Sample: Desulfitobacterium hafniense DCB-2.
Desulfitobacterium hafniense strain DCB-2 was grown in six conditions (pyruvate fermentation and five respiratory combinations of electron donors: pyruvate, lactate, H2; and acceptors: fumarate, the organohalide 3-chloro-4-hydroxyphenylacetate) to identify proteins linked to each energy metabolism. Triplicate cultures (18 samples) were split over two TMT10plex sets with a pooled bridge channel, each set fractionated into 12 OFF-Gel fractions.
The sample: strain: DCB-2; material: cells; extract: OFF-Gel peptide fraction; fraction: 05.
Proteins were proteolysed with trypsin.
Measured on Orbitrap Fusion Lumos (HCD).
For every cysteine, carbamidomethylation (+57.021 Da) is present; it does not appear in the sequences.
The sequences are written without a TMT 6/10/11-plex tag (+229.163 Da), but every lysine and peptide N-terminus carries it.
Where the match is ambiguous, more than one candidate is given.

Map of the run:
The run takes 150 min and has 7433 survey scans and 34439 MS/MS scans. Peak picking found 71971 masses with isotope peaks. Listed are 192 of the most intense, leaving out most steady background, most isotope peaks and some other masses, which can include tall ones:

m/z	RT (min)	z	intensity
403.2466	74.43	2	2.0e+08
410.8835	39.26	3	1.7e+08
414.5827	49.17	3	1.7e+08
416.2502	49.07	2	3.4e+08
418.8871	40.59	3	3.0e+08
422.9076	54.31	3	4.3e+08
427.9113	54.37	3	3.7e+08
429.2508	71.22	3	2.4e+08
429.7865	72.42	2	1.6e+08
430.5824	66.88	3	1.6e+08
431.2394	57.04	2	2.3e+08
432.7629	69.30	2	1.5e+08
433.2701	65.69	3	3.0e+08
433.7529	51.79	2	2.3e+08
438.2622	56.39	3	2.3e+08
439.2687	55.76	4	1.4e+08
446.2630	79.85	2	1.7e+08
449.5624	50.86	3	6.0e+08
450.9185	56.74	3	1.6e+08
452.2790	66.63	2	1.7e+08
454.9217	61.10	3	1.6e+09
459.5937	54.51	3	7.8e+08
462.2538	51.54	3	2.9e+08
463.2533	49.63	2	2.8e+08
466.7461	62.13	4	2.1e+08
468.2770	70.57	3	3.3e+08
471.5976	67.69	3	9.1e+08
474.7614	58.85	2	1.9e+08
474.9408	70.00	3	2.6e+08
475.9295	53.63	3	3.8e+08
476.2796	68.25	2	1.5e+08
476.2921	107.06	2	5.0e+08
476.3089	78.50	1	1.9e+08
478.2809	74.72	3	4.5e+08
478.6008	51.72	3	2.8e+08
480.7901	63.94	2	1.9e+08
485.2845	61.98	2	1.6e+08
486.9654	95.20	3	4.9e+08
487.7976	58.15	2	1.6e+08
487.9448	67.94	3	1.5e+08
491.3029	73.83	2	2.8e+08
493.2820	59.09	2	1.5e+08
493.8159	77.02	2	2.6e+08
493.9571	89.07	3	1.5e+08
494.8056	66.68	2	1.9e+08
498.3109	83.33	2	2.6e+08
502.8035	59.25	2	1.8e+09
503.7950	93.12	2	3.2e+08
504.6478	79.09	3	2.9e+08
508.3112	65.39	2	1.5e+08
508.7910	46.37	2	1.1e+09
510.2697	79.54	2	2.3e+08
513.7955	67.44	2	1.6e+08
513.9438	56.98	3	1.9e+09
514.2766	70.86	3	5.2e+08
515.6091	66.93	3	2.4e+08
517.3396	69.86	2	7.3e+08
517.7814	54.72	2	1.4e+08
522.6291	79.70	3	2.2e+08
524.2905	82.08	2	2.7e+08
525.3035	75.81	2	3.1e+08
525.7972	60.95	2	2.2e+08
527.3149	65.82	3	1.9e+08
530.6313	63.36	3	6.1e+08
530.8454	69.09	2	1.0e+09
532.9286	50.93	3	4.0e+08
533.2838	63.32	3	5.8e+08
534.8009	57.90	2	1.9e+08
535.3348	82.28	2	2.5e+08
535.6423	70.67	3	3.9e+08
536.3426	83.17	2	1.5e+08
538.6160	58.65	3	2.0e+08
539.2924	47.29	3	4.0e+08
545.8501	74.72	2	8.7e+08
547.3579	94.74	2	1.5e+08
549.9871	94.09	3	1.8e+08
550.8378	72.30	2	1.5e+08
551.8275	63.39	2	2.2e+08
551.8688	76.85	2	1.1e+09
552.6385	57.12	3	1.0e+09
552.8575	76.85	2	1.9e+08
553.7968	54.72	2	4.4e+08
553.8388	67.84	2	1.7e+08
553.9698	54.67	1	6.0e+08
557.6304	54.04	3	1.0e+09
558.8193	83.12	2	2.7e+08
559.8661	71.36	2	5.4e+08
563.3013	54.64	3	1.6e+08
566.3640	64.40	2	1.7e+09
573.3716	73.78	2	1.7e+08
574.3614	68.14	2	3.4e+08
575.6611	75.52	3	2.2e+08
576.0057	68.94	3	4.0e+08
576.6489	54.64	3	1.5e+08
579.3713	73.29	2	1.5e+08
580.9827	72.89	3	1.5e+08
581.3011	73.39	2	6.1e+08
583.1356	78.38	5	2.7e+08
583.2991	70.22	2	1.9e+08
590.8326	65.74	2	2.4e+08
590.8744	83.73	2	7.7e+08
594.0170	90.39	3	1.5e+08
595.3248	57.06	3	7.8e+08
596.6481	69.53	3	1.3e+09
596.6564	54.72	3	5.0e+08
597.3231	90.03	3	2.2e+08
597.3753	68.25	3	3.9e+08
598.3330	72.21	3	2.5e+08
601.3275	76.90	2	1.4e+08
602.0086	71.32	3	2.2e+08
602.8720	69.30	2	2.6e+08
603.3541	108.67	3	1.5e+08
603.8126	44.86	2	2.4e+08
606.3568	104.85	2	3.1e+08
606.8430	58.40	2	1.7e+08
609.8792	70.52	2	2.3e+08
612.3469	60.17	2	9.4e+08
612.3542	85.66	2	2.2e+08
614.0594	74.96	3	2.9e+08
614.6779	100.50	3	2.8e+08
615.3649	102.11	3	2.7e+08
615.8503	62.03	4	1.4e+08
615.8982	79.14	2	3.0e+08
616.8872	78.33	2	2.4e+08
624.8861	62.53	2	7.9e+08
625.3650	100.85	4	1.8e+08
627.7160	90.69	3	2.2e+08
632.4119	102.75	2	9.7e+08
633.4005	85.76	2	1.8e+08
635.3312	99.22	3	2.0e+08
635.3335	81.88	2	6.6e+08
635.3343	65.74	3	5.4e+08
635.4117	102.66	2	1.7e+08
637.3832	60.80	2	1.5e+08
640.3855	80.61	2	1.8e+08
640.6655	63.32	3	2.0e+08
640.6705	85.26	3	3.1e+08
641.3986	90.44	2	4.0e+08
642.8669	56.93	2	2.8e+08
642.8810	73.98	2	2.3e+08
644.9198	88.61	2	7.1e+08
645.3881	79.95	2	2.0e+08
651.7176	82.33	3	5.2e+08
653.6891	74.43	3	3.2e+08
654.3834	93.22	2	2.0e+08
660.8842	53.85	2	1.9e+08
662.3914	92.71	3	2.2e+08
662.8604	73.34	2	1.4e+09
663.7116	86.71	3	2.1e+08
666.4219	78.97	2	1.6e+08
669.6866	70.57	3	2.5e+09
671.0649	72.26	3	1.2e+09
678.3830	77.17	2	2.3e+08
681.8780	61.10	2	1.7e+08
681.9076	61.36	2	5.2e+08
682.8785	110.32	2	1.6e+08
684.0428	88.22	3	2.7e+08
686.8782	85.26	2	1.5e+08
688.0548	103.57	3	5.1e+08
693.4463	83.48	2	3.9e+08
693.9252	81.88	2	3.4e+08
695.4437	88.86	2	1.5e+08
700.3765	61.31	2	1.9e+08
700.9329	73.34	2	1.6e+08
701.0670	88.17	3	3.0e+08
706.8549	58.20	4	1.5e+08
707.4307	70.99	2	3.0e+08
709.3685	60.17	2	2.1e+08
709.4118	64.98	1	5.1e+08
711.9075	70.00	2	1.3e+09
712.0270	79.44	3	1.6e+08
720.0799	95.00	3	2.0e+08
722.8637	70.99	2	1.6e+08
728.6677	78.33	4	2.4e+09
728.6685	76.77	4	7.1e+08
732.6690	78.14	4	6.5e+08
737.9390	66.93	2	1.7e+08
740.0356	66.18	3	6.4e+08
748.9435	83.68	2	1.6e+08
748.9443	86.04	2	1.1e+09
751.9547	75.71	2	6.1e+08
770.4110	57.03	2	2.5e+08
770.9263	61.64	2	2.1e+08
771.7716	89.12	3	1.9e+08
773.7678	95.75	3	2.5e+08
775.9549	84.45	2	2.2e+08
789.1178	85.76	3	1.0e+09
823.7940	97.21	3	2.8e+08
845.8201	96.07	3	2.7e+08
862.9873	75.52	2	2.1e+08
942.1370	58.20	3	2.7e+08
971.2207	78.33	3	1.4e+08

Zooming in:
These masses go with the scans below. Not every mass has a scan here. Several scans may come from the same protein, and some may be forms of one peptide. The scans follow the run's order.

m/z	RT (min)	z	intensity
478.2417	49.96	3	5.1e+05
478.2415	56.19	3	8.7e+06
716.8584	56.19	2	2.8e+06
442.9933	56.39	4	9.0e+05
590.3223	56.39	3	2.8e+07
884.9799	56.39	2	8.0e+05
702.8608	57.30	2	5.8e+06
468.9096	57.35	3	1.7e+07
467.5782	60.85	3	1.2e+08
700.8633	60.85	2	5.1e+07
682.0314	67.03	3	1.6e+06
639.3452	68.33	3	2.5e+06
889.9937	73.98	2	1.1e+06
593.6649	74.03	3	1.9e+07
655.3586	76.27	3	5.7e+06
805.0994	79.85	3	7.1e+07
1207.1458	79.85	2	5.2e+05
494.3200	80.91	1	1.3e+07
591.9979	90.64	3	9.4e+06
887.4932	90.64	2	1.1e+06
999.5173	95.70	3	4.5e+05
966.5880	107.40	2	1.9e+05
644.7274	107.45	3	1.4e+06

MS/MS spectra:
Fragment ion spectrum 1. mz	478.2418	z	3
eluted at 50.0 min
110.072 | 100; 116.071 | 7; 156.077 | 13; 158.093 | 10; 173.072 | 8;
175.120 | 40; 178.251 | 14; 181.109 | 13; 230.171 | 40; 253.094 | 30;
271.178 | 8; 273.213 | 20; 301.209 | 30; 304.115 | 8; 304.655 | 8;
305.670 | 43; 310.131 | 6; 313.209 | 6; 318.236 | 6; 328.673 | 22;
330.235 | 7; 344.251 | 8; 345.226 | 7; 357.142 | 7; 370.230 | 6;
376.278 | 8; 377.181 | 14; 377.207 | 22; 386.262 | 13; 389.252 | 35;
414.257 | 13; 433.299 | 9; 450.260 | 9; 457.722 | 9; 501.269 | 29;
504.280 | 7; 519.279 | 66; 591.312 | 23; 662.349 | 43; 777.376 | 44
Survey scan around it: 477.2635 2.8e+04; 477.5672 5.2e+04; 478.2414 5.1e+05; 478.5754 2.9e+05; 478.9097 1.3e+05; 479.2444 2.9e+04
First choice: AW[Dioxidation]HDASDTIR (prob. 90%)
Source protein: Alkyl hydroperoxide reductase C (Dhaf_0476, B8FTZ4)
Annotation:
- y1, 175.120
- y3, 389.252
- y4, 504.280
- y5, 591.312
- y6, 662.349
- y7, 777.376
- y8^2, 457.722
- b1, 301.209
- b2, 519.279
- b3^2, 328.673
- y1-17, 158.093
- y2-17, 271.178
- b2-18, 501.269
- b4-18^2, 377.181
- a1, 273.213
- int. HD, 253.094
- int. SDT, 304.115
- imm H, 110.072
- cleaved tag, 230.171

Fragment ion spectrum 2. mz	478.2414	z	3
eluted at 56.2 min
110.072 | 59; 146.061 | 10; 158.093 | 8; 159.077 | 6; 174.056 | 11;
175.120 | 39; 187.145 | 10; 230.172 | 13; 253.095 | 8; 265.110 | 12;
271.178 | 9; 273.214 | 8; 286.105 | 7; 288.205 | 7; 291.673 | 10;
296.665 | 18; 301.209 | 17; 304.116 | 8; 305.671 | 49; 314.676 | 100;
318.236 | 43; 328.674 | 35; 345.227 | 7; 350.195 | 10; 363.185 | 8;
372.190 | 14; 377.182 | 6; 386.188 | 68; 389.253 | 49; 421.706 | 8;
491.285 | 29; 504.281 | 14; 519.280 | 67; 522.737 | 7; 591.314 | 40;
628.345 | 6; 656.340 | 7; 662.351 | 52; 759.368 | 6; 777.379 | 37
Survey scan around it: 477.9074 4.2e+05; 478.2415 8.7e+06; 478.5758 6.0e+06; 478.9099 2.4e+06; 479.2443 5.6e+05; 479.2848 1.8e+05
The same precursor as scan 1, but 6 min later. Recurring here: scan 1's b2, b3^2, y1, y3, y4, y5, y6 and y7.
First choice: AW[Dioxidation]HDASDTIR (prob. 90%)
Source protein: Alkyl hydroperoxide reductase C (Dhaf_0476, B8FTZ4)
Annotation:
- y1, 175.120
- y2, 288.205
- y3, 389.253
- y4, 504.281
- y5, 591.314
- y6, 662.351
- y7, 777.379
- b1, 301.209
- b2, 519.280
- b3, 656.340
- b3^2, 328.674
- b4^2, 386.188
- b5^2, 421.706
- b7^2, 522.737
- y1-17, 158.093
- y2-17, 271.178
- y7-18, 759.368
- b4-18^2, 377.182
- a1, 273.214
- a2, 491.285
- a3, 628.345
- int. AS, 159.077
- int. HD, 253.095
- int. SDT-18, 286.105
- int. SDT, 304.116
- imm H, 110.072
- cleaved tag, 230.172

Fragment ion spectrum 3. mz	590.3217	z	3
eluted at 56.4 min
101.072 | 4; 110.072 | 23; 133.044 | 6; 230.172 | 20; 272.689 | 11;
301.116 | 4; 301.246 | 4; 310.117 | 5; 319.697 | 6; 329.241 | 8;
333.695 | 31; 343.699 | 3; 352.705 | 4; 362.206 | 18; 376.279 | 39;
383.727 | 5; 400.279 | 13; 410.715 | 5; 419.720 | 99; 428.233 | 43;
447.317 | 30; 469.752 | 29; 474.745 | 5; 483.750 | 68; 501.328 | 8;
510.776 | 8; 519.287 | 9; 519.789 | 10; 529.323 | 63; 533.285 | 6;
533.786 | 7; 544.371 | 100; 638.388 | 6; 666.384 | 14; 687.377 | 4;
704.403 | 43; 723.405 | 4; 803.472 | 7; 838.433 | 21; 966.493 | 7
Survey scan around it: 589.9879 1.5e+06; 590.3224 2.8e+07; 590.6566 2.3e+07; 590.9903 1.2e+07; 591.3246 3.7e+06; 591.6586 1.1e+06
First choice: VAEHGDQVCPAK (prob. 99%)
Source protein: Alkyl hydroperoxide reductase C (Dhaf_0476, B8FTZ4)
Annotation:
- y1, 376.279
- y2, 447.317
- y3, 544.371
- y3^2, 272.689
- y4, 704.403
- y4^2, 352.705
- y5, 803.472
- b1, 329.241
- b2, 400.279
- b3, 529.323
- b4, 666.384
- b4^2, 333.695
- b5, 723.405
- b5^2, 362.206
- b6, 838.433
- b6^2, 419.720
- b7, 966.493
- b7^2, 483.750
- b8^2, 533.285
- y4-17, 687.377
- b6-18^2, 410.715
- b7-18^2, 474.745
- a1, 301.246
- a3, 501.328
- a4, 638.388
- int. GDQ, 301.116
- int. HGD, 310.117
- imm Q, 101.072
- imm H, 110.072
- imm C(cam), 133.044
- cleaved tag, 230.172
- b8^2 isotope, 533.786

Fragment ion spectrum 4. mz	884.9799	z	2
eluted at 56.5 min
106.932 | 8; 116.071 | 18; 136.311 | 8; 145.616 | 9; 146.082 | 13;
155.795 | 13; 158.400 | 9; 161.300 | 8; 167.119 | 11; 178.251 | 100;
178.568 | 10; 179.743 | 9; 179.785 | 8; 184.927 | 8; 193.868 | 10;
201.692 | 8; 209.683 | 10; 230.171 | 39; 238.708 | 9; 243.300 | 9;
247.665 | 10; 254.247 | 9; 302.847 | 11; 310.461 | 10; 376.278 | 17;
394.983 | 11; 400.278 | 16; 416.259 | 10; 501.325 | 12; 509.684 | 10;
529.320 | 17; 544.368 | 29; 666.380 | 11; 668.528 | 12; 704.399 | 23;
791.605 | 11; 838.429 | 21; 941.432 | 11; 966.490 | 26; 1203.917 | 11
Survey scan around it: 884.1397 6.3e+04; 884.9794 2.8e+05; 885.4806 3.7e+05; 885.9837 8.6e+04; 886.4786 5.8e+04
Same neutral mass as scan 3, at another charge and at about the same time. The peaks in common include that scan's b2, b3, b4, b6, b7, y1, y3 and y4.
First choice: VAEHGDQVCPAK (prob. 99%)
Source protein: Alkyl hydroperoxide reductase C (Dhaf_0476, B8FTZ4)
Annotation:
- y1, 376.278
- y3, 544.368
- y4, 704.399
- b2, 400.278
- b3, 529.320
- b4, 666.380
- b6, 838.429
- b7, 966.490
- a3, 501.325
- cleaved tag, 230.171

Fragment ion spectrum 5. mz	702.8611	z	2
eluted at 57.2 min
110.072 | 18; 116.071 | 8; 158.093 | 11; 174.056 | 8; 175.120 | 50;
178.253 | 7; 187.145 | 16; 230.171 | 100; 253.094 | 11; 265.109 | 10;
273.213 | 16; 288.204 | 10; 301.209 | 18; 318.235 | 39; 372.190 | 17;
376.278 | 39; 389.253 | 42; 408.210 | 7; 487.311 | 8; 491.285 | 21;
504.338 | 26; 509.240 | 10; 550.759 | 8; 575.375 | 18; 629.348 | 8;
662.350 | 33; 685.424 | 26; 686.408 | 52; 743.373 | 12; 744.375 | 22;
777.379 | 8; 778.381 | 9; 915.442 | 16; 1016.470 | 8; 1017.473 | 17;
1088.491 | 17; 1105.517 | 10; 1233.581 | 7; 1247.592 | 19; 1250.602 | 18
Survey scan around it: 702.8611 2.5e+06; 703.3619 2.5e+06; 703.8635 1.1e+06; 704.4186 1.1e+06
Relative to scan 2, this peptide measures about 27.99 Da lighter. Recurring here: scan 2's b1, y1, y2, y3, y6 and y7. Shifted by that mass: scan 2's b2 to 491.285.
First choice: AW[Trp->Kynurenin]HDASDTIR (prob. 90%)
Source protein: Alkyl hydroperoxide reductase C (Dhaf_0476, B8FTZ4)
Annotation:
- y1, 175.120
- y2, 288.204
- y3, 389.253
- y6, 662.350
- y7, 777.379
- b1, 301.209
- b2, 491.285
- b4, 743.373
- b7, 1016.470
- y1-17, 158.093
- a1, 273.213
- imm H, 110.072
- cleaved tag, 230.171

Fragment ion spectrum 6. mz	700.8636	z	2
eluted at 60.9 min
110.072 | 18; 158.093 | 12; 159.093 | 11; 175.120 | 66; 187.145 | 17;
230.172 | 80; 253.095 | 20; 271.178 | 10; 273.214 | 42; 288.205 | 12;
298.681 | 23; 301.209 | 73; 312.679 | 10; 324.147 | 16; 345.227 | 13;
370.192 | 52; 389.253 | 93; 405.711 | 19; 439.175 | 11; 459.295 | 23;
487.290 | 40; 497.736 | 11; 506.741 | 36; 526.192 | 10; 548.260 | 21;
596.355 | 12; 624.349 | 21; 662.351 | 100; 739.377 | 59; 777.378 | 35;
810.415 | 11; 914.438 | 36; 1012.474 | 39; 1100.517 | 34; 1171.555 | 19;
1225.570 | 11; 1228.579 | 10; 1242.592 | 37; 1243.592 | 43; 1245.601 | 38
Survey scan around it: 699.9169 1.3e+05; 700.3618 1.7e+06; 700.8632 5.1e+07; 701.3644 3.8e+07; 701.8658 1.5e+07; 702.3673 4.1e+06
Relative to scan 5, this peptide measures about 3.99 Da lighter. Shared peaks include scan 5's b1, y1, y2, y3, y6 and y7. Shifted by that mass: scan 5's b2 to 487.290, b4 to 739.377, b7 to 1012.474.
First choice: AWHDASDTIR (prob. 99%)
Source protein: Alkyl hydroperoxide reductase C (Dhaf_0476, B8FTZ4)
Annotation:
- y1, 175.120
- y2, 288.205
- y3, 389.253
- y6, 662.351
- y7, 777.378
- y8, 914.438
- y9, 1100.517
- b1, 301.209
- b2, 487.290
- b3, 624.349
- b4, 739.377
- b5, 810.415
- b5^2, 405.711
- b7, 1012.474
- b7^2, 506.741
- y1-17, 158.093
- y2-17, 271.178
- b7-18^2, 497.736
- b8-18^2, 548.260
- a1, 273.214
- a2, 459.295
- a3, 596.355
- int. HD, 253.095
- int. WH, 324.147
- int. WHD, 439.175
- imm H, 110.072
- imm W, 159.093
- cleaved tag, 230.172

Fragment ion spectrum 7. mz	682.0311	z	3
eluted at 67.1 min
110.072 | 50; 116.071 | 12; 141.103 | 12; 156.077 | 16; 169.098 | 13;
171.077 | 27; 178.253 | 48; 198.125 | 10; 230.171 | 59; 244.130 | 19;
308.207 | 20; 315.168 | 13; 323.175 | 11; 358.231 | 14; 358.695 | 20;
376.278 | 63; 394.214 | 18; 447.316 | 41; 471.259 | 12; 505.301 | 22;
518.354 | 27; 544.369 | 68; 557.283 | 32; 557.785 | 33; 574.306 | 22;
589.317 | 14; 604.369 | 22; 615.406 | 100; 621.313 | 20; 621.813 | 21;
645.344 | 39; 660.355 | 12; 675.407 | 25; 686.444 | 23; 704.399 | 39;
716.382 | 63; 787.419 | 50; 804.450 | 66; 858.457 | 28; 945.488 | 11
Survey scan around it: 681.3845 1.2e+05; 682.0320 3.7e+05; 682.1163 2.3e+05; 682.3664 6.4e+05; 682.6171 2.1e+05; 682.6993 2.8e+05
Compared with scan 4, this peptide measures about 275.13 Da heavier. Recurring here: that scan's y1, y3 and y4. Moved by the same mass: scan 4's b2 to 675.407 (b4 here), b3 to 804.450 (b5 here).
First choice: QFVAEHGDQVCPAK (prob. 99%)
Source protein: Alkyl hydroperoxide reductase C (Dhaf_0476, B8FTZ4)
Annotation:
- y1, 376.278
- y2, 447.316
- y3, 544.369
- y4, 704.399
- b1, 358.231
- b2, 505.301
- b3, 604.369
- b4, 675.407
- b5, 804.450
- b6^2, 471.259
- b8^2, 557.283
- b9^2, 621.313
- b5-17, 787.419
- int. PA-28, 141.103
- int. PA, 169.098
- imm H, 110.072
- cleaved tag, 230.171
- b8^2 isotope, 557.785
- b9^2 isotope, 621.813

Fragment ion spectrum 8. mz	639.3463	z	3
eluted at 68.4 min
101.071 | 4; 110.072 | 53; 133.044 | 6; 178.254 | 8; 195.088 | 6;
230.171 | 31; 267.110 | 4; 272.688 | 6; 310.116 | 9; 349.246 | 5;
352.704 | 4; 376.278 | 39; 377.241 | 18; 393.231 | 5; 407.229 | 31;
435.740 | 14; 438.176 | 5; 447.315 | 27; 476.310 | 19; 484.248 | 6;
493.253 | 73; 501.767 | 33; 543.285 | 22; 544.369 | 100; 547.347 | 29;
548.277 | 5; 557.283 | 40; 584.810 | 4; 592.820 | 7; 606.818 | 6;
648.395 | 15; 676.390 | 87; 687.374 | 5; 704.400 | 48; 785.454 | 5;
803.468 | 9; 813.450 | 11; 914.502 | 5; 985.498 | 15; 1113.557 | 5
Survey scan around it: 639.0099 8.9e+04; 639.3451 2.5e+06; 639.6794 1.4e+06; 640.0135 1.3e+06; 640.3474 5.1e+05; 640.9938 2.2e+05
Compared with scan 7, this peptide measures about 128.05 Da lighter. Recurring here: that scan's y1, y2, y3 and y4. Moved by the same mass, divided by the ion's charge: that scan's b2 to 377.241 (b1 here), b3 to 476.310 (b2 here), b4 to 547.347 (b3 here), b5 to 676.390 (b4 here), b6^2 to 407.229 (b5^2 here).
First choice: FVAEHGDQVCPAK (prob. 99%)
Source protein: Alkyl hydroperoxide reductase C (Dhaf_0476, B8FTZ4)
Annotation:
- y1, 376.278
- y2, 447.315
- y3, 544.369
- y3^2, 272.688
- y4, 704.400
- y4^2, 352.704
- y5, 803.468
- b1, 377.241
- b2, 476.310
- b3, 547.347
- b4, 676.390
- b5, 813.450
- b5^2, 407.229
- b6^2, 435.740
- b7, 985.498
- b7^2, 493.253
- b8, 1113.557
- b8^2, 557.283
- b9^2, 606.818
- y4-17, 687.374
- y6-17, 914.502
- y8-18^2, 543.285
- b7-18^2, 484.248
- b8-18^2, 548.277
- a1, 349.246
- a4, 648.395
- a5, 785.454
- int. HG, 195.088
- int. EH, 267.110
- int. HGD, 310.116
- int. HGDQ, 438.176
- imm Q, 101.071
- imm H, 110.072
- imm C(cam), 133.044
- cleaved tag, 230.171

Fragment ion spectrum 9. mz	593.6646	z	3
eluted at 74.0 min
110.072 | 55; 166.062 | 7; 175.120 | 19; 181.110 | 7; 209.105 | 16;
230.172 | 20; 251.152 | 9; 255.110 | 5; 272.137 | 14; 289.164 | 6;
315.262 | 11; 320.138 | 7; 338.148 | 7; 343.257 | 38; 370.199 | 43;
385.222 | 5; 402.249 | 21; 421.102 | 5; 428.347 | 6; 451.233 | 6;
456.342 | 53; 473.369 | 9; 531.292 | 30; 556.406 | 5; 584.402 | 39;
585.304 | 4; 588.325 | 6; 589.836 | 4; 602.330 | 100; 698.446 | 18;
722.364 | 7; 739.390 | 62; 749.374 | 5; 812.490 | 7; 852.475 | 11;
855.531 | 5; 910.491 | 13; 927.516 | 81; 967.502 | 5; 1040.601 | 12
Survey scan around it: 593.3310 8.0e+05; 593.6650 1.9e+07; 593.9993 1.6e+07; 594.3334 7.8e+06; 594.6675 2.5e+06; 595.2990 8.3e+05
First choice: LLQNNDIHAEINR (prob. 99%)
Source protein: Hydrogenase accessory protein HypB (Dhaf_4943, B8G0K0)
Annotation:
- y1, 175.120
- y2, 289.164
- y3, 402.249
- y4, 531.292
- y5, 602.330
- y6, 739.390
- y6^2, 370.199
- y7, 852.475
- y8, 967.502
- b1, 343.257
- b2, 456.342
- b3, 584.402
- b4, 698.446
- b5, 812.490
- b6, 927.516
- b7, 1040.601
- y2-17, 272.137
- y3-17, 385.222
- y5-17, 585.304
- y6-17, 722.364
- b6-17, 910.491
- a1, 315.262
- a2, 428.347
- a3, 556.406
- int. HA-28, 181.110
- int. HA, 209.105
- int. IH, 251.152
- int. HAE-18, 320.138
- int. HAE, 338.148
- int. IHAE, 451.233
- imm H, 110.072
- cleaved tag, 230.172

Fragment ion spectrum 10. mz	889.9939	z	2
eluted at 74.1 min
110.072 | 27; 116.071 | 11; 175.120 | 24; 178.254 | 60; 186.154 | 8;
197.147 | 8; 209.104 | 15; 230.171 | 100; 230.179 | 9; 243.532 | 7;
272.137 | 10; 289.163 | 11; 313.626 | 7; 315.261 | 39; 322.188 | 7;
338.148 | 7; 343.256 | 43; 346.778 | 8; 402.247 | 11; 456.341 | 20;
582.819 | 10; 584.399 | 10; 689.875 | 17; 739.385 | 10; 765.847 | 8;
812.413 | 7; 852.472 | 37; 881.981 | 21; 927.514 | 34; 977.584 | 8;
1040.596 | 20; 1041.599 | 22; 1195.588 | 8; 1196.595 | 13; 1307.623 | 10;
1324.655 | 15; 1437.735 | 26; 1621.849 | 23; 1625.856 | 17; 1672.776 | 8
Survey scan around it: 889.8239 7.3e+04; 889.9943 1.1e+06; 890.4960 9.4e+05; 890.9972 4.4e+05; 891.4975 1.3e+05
The same neutral mass as scan 9, in a different charge state and at about the same time. Recurring here: scan 9's b3, b6, b7, y1, y2, y3, y6 and y7.
First choice: LLQNNDIHAEINR (prob. 99%)
Source protein: Hydrogenase accessory protein HypB (Dhaf_4943, B8G0K0)
Annotation:
- y1, 175.120
- y2, 289.163
- y3, 402.247
- y6, 739.385
- y7, 852.472
- y10, 1195.588
- b1, 343.256
- b2, 456.341
- b3, 584.399
- b6, 927.514
- b7, 1040.596
- y2-17, 272.137
- a1, 315.261
- int. HA, 209.104
- int. IHA, 322.188
- int. HAE, 338.148
- imm H, 110.072
- cleaved tag, 230.171
- b7 isotope, 1041.599

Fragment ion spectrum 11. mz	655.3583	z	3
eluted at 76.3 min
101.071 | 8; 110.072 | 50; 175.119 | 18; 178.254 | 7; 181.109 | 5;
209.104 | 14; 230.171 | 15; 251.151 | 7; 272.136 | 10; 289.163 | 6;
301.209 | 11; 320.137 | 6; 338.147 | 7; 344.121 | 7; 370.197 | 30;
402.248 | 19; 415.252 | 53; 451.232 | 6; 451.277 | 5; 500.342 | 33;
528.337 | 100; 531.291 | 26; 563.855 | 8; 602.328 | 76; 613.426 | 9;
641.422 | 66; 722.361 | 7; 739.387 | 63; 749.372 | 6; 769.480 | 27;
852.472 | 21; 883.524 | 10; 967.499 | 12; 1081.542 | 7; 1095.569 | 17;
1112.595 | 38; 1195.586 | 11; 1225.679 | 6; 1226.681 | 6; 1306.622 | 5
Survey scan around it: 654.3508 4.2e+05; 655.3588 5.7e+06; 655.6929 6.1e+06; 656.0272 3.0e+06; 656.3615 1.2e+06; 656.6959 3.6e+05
Against scan 10, the neutral mass is about 185.08 Da heavier. Shared peaks include scan 10's y1, y2, y3, y6, y7 and y10. Shifted by that mass: that scan's b1 to 528.337 (b3 here), b2 to 641.422 (b4 here), b3 to 769.480 (b5 here), b6 to 1112.595 (b8 here), b7 to 1225.679 (b9 here).
First choice: ANLLQNNDIHAEINR (prob. 99%)
Source protein: Hydrogenase accessory protein HypB (Dhaf_4943, B8G0K0)
Annotation:
- y1, 175.119
- y2, 289.163
- y3, 402.248
- y4, 531.291
- y5, 602.328
- y6, 739.387
- y6^2, 370.197
- y7, 852.472
- y8, 967.499
- y9, 1081.542
- y10, 1195.586
- b1, 301.209
- b2, 415.252
- b3, 528.337
- b4, 641.422
- b5, 769.480
- b6, 883.524
- b8, 1112.595
- b9, 1225.679
- y2-17, 272.136
- y6-17, 722.361
- y11-17, 1306.622
- b8-17, 1095.569
- a3, 500.342
- a4, 613.426
- int. HA-28, 181.109
- int. HA, 209.104
- int. IH, 251.151
- int. HAE-18, 320.137
- int. HAE, 338.147
- int. NND, 344.121
- int. IHAE, 451.232
- imm Q, 101.071
- imm H, 110.072
- cleaved tag, 230.171
- b9 isotope, 1226.681

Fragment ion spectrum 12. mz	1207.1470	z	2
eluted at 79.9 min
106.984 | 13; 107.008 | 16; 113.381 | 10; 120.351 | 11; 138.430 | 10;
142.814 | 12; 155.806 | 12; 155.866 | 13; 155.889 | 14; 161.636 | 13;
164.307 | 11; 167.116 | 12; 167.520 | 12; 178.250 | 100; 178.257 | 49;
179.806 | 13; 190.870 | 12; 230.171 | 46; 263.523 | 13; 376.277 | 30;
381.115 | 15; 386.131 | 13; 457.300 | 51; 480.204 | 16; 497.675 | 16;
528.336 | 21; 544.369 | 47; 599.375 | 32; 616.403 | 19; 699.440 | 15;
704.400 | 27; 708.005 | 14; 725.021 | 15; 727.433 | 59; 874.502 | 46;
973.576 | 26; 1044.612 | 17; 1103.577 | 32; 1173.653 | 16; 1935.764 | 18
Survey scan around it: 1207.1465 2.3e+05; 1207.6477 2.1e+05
Compared with scan 7, this peptide measures about 369.21 Da heavier. Recurring here: that scan's y1, y3 and y4. Shifted by that mass: that scan's b1 to 727.433 (b5 here), b2 to 874.502 (b6 here), b3 to 973.576 (b7 here), b4 to 1044.612 (b8 here), b5 to 1173.653 (b9 here).
First choice: VQAAQFVAEHGDQVCPAK (prob. 99%)
Source protein: Alkyl hydroperoxide reductase C (Dhaf_0476, B8FTZ4)
Annotation:
- y1, 376.277
- y3, 544.369
- y4, 704.400
- y8, 1103.577
- b2, 457.300
- b3, 528.336
- b4, 599.375
- b5, 727.433
- b6, 874.502
- b7, 973.576
- b8, 1044.612
- b9, 1173.653
- a5, 699.440
- cleaved tag, 230.171

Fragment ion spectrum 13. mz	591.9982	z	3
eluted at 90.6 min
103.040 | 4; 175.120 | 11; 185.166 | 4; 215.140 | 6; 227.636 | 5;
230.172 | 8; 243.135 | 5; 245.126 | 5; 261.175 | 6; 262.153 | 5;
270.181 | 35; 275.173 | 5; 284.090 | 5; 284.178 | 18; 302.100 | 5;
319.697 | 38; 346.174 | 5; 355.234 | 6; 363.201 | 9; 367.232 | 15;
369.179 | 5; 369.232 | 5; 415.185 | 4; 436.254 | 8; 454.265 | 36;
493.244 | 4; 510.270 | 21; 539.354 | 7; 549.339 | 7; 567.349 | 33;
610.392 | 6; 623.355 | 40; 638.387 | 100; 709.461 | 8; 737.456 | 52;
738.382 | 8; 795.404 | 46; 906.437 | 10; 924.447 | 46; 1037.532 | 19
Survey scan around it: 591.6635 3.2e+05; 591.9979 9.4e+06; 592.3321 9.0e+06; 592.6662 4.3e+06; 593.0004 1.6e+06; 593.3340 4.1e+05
First choice: HSIAVIEGDIFTSR (prob. 99%)
Source protein: Hydrogenase accessory protein HypB (Dhaf_4943, B8G0K0)
Annotation:
- y1, 175.120
- y2, 262.153
- y3, 363.201
- y4, 510.270
- y5, 623.355
- y6, 738.382
- y7, 795.404
- y8, 924.447
- y9, 1037.532
- b1, 367.232
- b2, 454.265
- b2^2, 227.636
- b3, 567.349
- b3^2, 284.178
- b4, 638.387
- b4^2, 319.697
- b5, 737.456
- b5^2, 369.232
- y2-17, 245.126
- y3-17, 346.174
- y4-17, 493.244
- y8-18, 906.437
- b2-18, 436.254
- b3-18, 549.339
- b3-18^2, 275.173
- a3, 539.354
- a4, 610.392
- a5, 709.461
- int. IE-28, 215.140
- int. IE, 243.135
- int. EGD-18, 284.090
- int. EGD, 302.100
- int. IEGD, 415.185
- cleaved tag, 230.172

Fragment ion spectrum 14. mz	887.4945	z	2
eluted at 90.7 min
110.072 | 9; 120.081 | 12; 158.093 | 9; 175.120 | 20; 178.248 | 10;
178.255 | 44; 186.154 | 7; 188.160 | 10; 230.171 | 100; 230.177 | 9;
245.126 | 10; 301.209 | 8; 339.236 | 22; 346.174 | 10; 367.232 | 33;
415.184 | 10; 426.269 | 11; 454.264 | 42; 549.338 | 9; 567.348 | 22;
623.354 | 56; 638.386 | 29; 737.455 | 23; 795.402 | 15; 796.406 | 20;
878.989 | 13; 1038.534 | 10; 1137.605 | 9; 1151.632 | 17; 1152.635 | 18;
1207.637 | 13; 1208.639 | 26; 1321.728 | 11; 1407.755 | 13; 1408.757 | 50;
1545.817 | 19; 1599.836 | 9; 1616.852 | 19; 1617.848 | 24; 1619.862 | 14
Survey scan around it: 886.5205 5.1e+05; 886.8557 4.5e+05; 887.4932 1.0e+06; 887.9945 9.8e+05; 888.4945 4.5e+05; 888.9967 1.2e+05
The same neutral mass as scan 13, in a different charge state and at about the same time. Shared peaks include that scan's b1, b2, b3, b4, b5, y1, y5 and y7.
First choice: HSIAVIEGDIFTSR (prob. 99%)
Source protein: Hydrogenase accessory protein HypB (Dhaf_4943, B8G0K0)
Annotation:
- y1, 175.120
- y5, 623.354
- y7, 795.402
- y11, 1207.637
- y13, 1407.755
- b1, 367.232
- b2, 454.264
- b3, 567.348
- b4, 638.386
- b5, 737.455
- b9, 1151.632
- y1-17, 158.093
- y2-17, 245.126
- y3-17, 346.174
- b3-18, 549.338
- a1, 339.236
- a2, 426.269
- int. IEGD, 415.184
- imm H, 110.072
- imm F, 120.081
- cleaved tag, 230.171
- b9 isotope, 1152.635

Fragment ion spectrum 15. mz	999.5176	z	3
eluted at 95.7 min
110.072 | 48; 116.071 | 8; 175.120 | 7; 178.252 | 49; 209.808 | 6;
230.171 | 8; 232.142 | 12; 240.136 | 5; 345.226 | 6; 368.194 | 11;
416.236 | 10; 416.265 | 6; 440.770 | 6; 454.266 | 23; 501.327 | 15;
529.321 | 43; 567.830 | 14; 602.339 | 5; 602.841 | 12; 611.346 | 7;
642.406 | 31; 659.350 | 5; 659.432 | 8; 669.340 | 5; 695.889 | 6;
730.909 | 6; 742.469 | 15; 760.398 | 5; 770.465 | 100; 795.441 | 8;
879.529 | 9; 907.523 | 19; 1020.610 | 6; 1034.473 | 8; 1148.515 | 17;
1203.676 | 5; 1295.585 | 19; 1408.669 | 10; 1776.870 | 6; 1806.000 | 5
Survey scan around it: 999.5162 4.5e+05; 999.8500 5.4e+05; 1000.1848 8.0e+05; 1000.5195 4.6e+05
First choice: EGLIQHINSPAAQIFNCNTNEAIGR (prob. 99%)
Source protein: PAS modulated sigma54 specific transcriptional regulator, Fis family (Dhaf_1867, B8FQL8)
Annotation:
- y1, 175.120
- y2, 232.142
- y3, 345.226
- y4, 416.265
- y6, 659.350
- y7, 760.398
- y9, 1034.473
- y10, 1148.515
- y11, 1295.585
- y12, 1408.669
- b2, 416.236
- b3, 529.321
- b4, 642.406
- b5, 770.465
- b6, 907.523
- b6^2, 454.266
- b7, 1020.610
- b8^2, 567.830
- b9^2, 611.346
- b12^2, 730.909
- b9-18, 1203.676
- b9-18^2, 602.339
- a3, 501.327
- a5, 742.469
- a6, 879.529
- int. PAA, 240.136
- int. PAAQ, 368.194
- imm H, 110.072
- cleaved tag, 230.171

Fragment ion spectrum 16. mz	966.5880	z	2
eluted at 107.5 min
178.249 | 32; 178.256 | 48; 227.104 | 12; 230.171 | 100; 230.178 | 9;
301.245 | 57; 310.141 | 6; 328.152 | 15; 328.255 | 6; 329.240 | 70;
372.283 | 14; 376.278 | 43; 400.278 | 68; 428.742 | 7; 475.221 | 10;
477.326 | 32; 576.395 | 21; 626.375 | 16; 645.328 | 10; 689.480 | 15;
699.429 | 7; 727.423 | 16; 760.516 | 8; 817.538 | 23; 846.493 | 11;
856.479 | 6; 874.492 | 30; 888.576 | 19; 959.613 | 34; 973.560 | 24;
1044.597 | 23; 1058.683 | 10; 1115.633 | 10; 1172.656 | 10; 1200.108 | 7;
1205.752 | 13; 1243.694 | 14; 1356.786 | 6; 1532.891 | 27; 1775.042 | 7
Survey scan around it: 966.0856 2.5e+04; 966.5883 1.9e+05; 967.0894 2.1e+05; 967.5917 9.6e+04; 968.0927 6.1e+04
First choice: VAPETFVAAGALVTK (prob. 99%)
Source protein: UDP-3-O-(3-hydroxymyristoyl)-like protein (Dhaf_4502, B8FWK5)
Annotation:
- y1, 376.278
- y2, 477.326
- y3, 576.395
- y4, 689.480
- y5, 760.516
- y6, 817.538
- y7, 888.576
- y8, 959.613
- y9, 1058.683
- y10, 1205.752
- y13, 1532.891
- b1, 329.240
- b2, 400.278
- b4, 626.375
- b5, 727.423
- b6, 874.492
- b7, 973.560
- b8, 1044.597
- b9, 1115.633
- b10, 1172.656
- b11, 1243.694
- b12, 1356.786
- b6-18, 856.479
- a1, 301.245
- a2, 372.283
- a5, 699.429
- a6, 846.493
- int. PE, 227.104
- int. PET-18, 310.141
- int. PET, 328.152
- int. PETF, 475.221
- int. PETFVA, 645.328
- cleaved tag, 230.171

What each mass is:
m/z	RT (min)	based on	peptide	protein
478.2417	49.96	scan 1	AW[Dioxidation]HDASDTIR	Alkyl hydroperoxide reductase C (B8FTZ4)
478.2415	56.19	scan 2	AW[Dioxidation]HDASDTIR	Alkyl hydroperoxide reductase C (B8FTZ4)
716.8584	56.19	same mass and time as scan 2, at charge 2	AW[Dioxidation]HDASDTIR	Alkyl hydroperoxide reductase C (B8FTZ4)
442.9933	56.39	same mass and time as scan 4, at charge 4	VAEHGDQVCPAK	Alkyl hydroperoxide reductase C (B8FTZ4)
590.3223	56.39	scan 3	VAEHGDQVCPAK	Alkyl hydroperoxide reductase C (B8FTZ4)
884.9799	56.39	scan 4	VAEHGDQVCPAK	Alkyl hydroperoxide reductase C (B8FTZ4)
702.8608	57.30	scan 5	AW[Trp->Kynurenin]HDASDTIR	Alkyl hydroperoxide reductase C (B8FTZ4)
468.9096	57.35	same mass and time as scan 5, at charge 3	AW[Trp->Kynurenin]HDASDTIR	Alkyl hydroperoxide reductase C (B8FTZ4)
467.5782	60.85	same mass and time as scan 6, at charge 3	AWHDASDTIR	Alkyl hydroperoxide reductase C (B8FTZ4)
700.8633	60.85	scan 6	AWHDASDTIR	Alkyl hydroperoxide reductase C (B8FTZ4)
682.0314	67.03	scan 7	QFVAEHGDQVCPAK	Alkyl hydroperoxide reductase C (B8FTZ4)
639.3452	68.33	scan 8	FVAEHGDQVCPAK	Alkyl hydroperoxide reductase C (B8FTZ4)
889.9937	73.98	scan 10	LLQNNDIHAEINR	Hydrogenase accessory protein HypB (B8G0K0)
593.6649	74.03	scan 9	LLQNNDIHAEINR	Hydrogenase accessory protein HypB (B8G0K0)
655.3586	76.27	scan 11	ANLLQNNDIHAEINR	Hydrogenase accessory protein HypB (B8G0K0)
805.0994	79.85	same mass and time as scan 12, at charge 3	VQAAQFVAEHGDQVCPAK	Alkyl hydroperoxide reductase C (B8FTZ4)
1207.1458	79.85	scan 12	VQAAQFVAEHGDQVCPAK	Alkyl hydroperoxide reductase C (B8FTZ4)
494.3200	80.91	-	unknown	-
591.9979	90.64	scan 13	HSIAVIEGDIFTSR	Hydrogenase accessory protein HypB (B8G0K0)
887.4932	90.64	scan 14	HSIAVIEGDIFTSR	Hydrogenase accessory protein HypB (B8G0K0)
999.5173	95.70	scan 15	EGLIQHINSPAAQIFNCNTNEAIGR	PAS modulated sigma54 specific transcriptional regulator, Fis family (B8FQL8)
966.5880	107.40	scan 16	VAPETFVAAGALVTK	UDP-3-O-(3-hydroxymyristoyl)-like protein (B8FWK5)
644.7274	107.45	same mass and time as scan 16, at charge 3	VAPETFVAAGALVTK	UDP-3-O-(3-hydroxymyristoyl)-like protein (B8FWK5)

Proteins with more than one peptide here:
- Scans 1, 2, 3, 4, 5, 6, 7, 8 and 12: 5 peptides of Alkyl hydroperoxide reductase C (Dhaf_0476, B8FTZ4). These scans cover residues 81-90 and 152-169 of its 187 residues.
- Scans 9, 10, 11, 13 and 14: 3 peptides of Hydrogenase accessory protein HypB (Dhaf_4943, B8G0K0). These scans cover residues 11-25 and 61-74 of its 225 residues.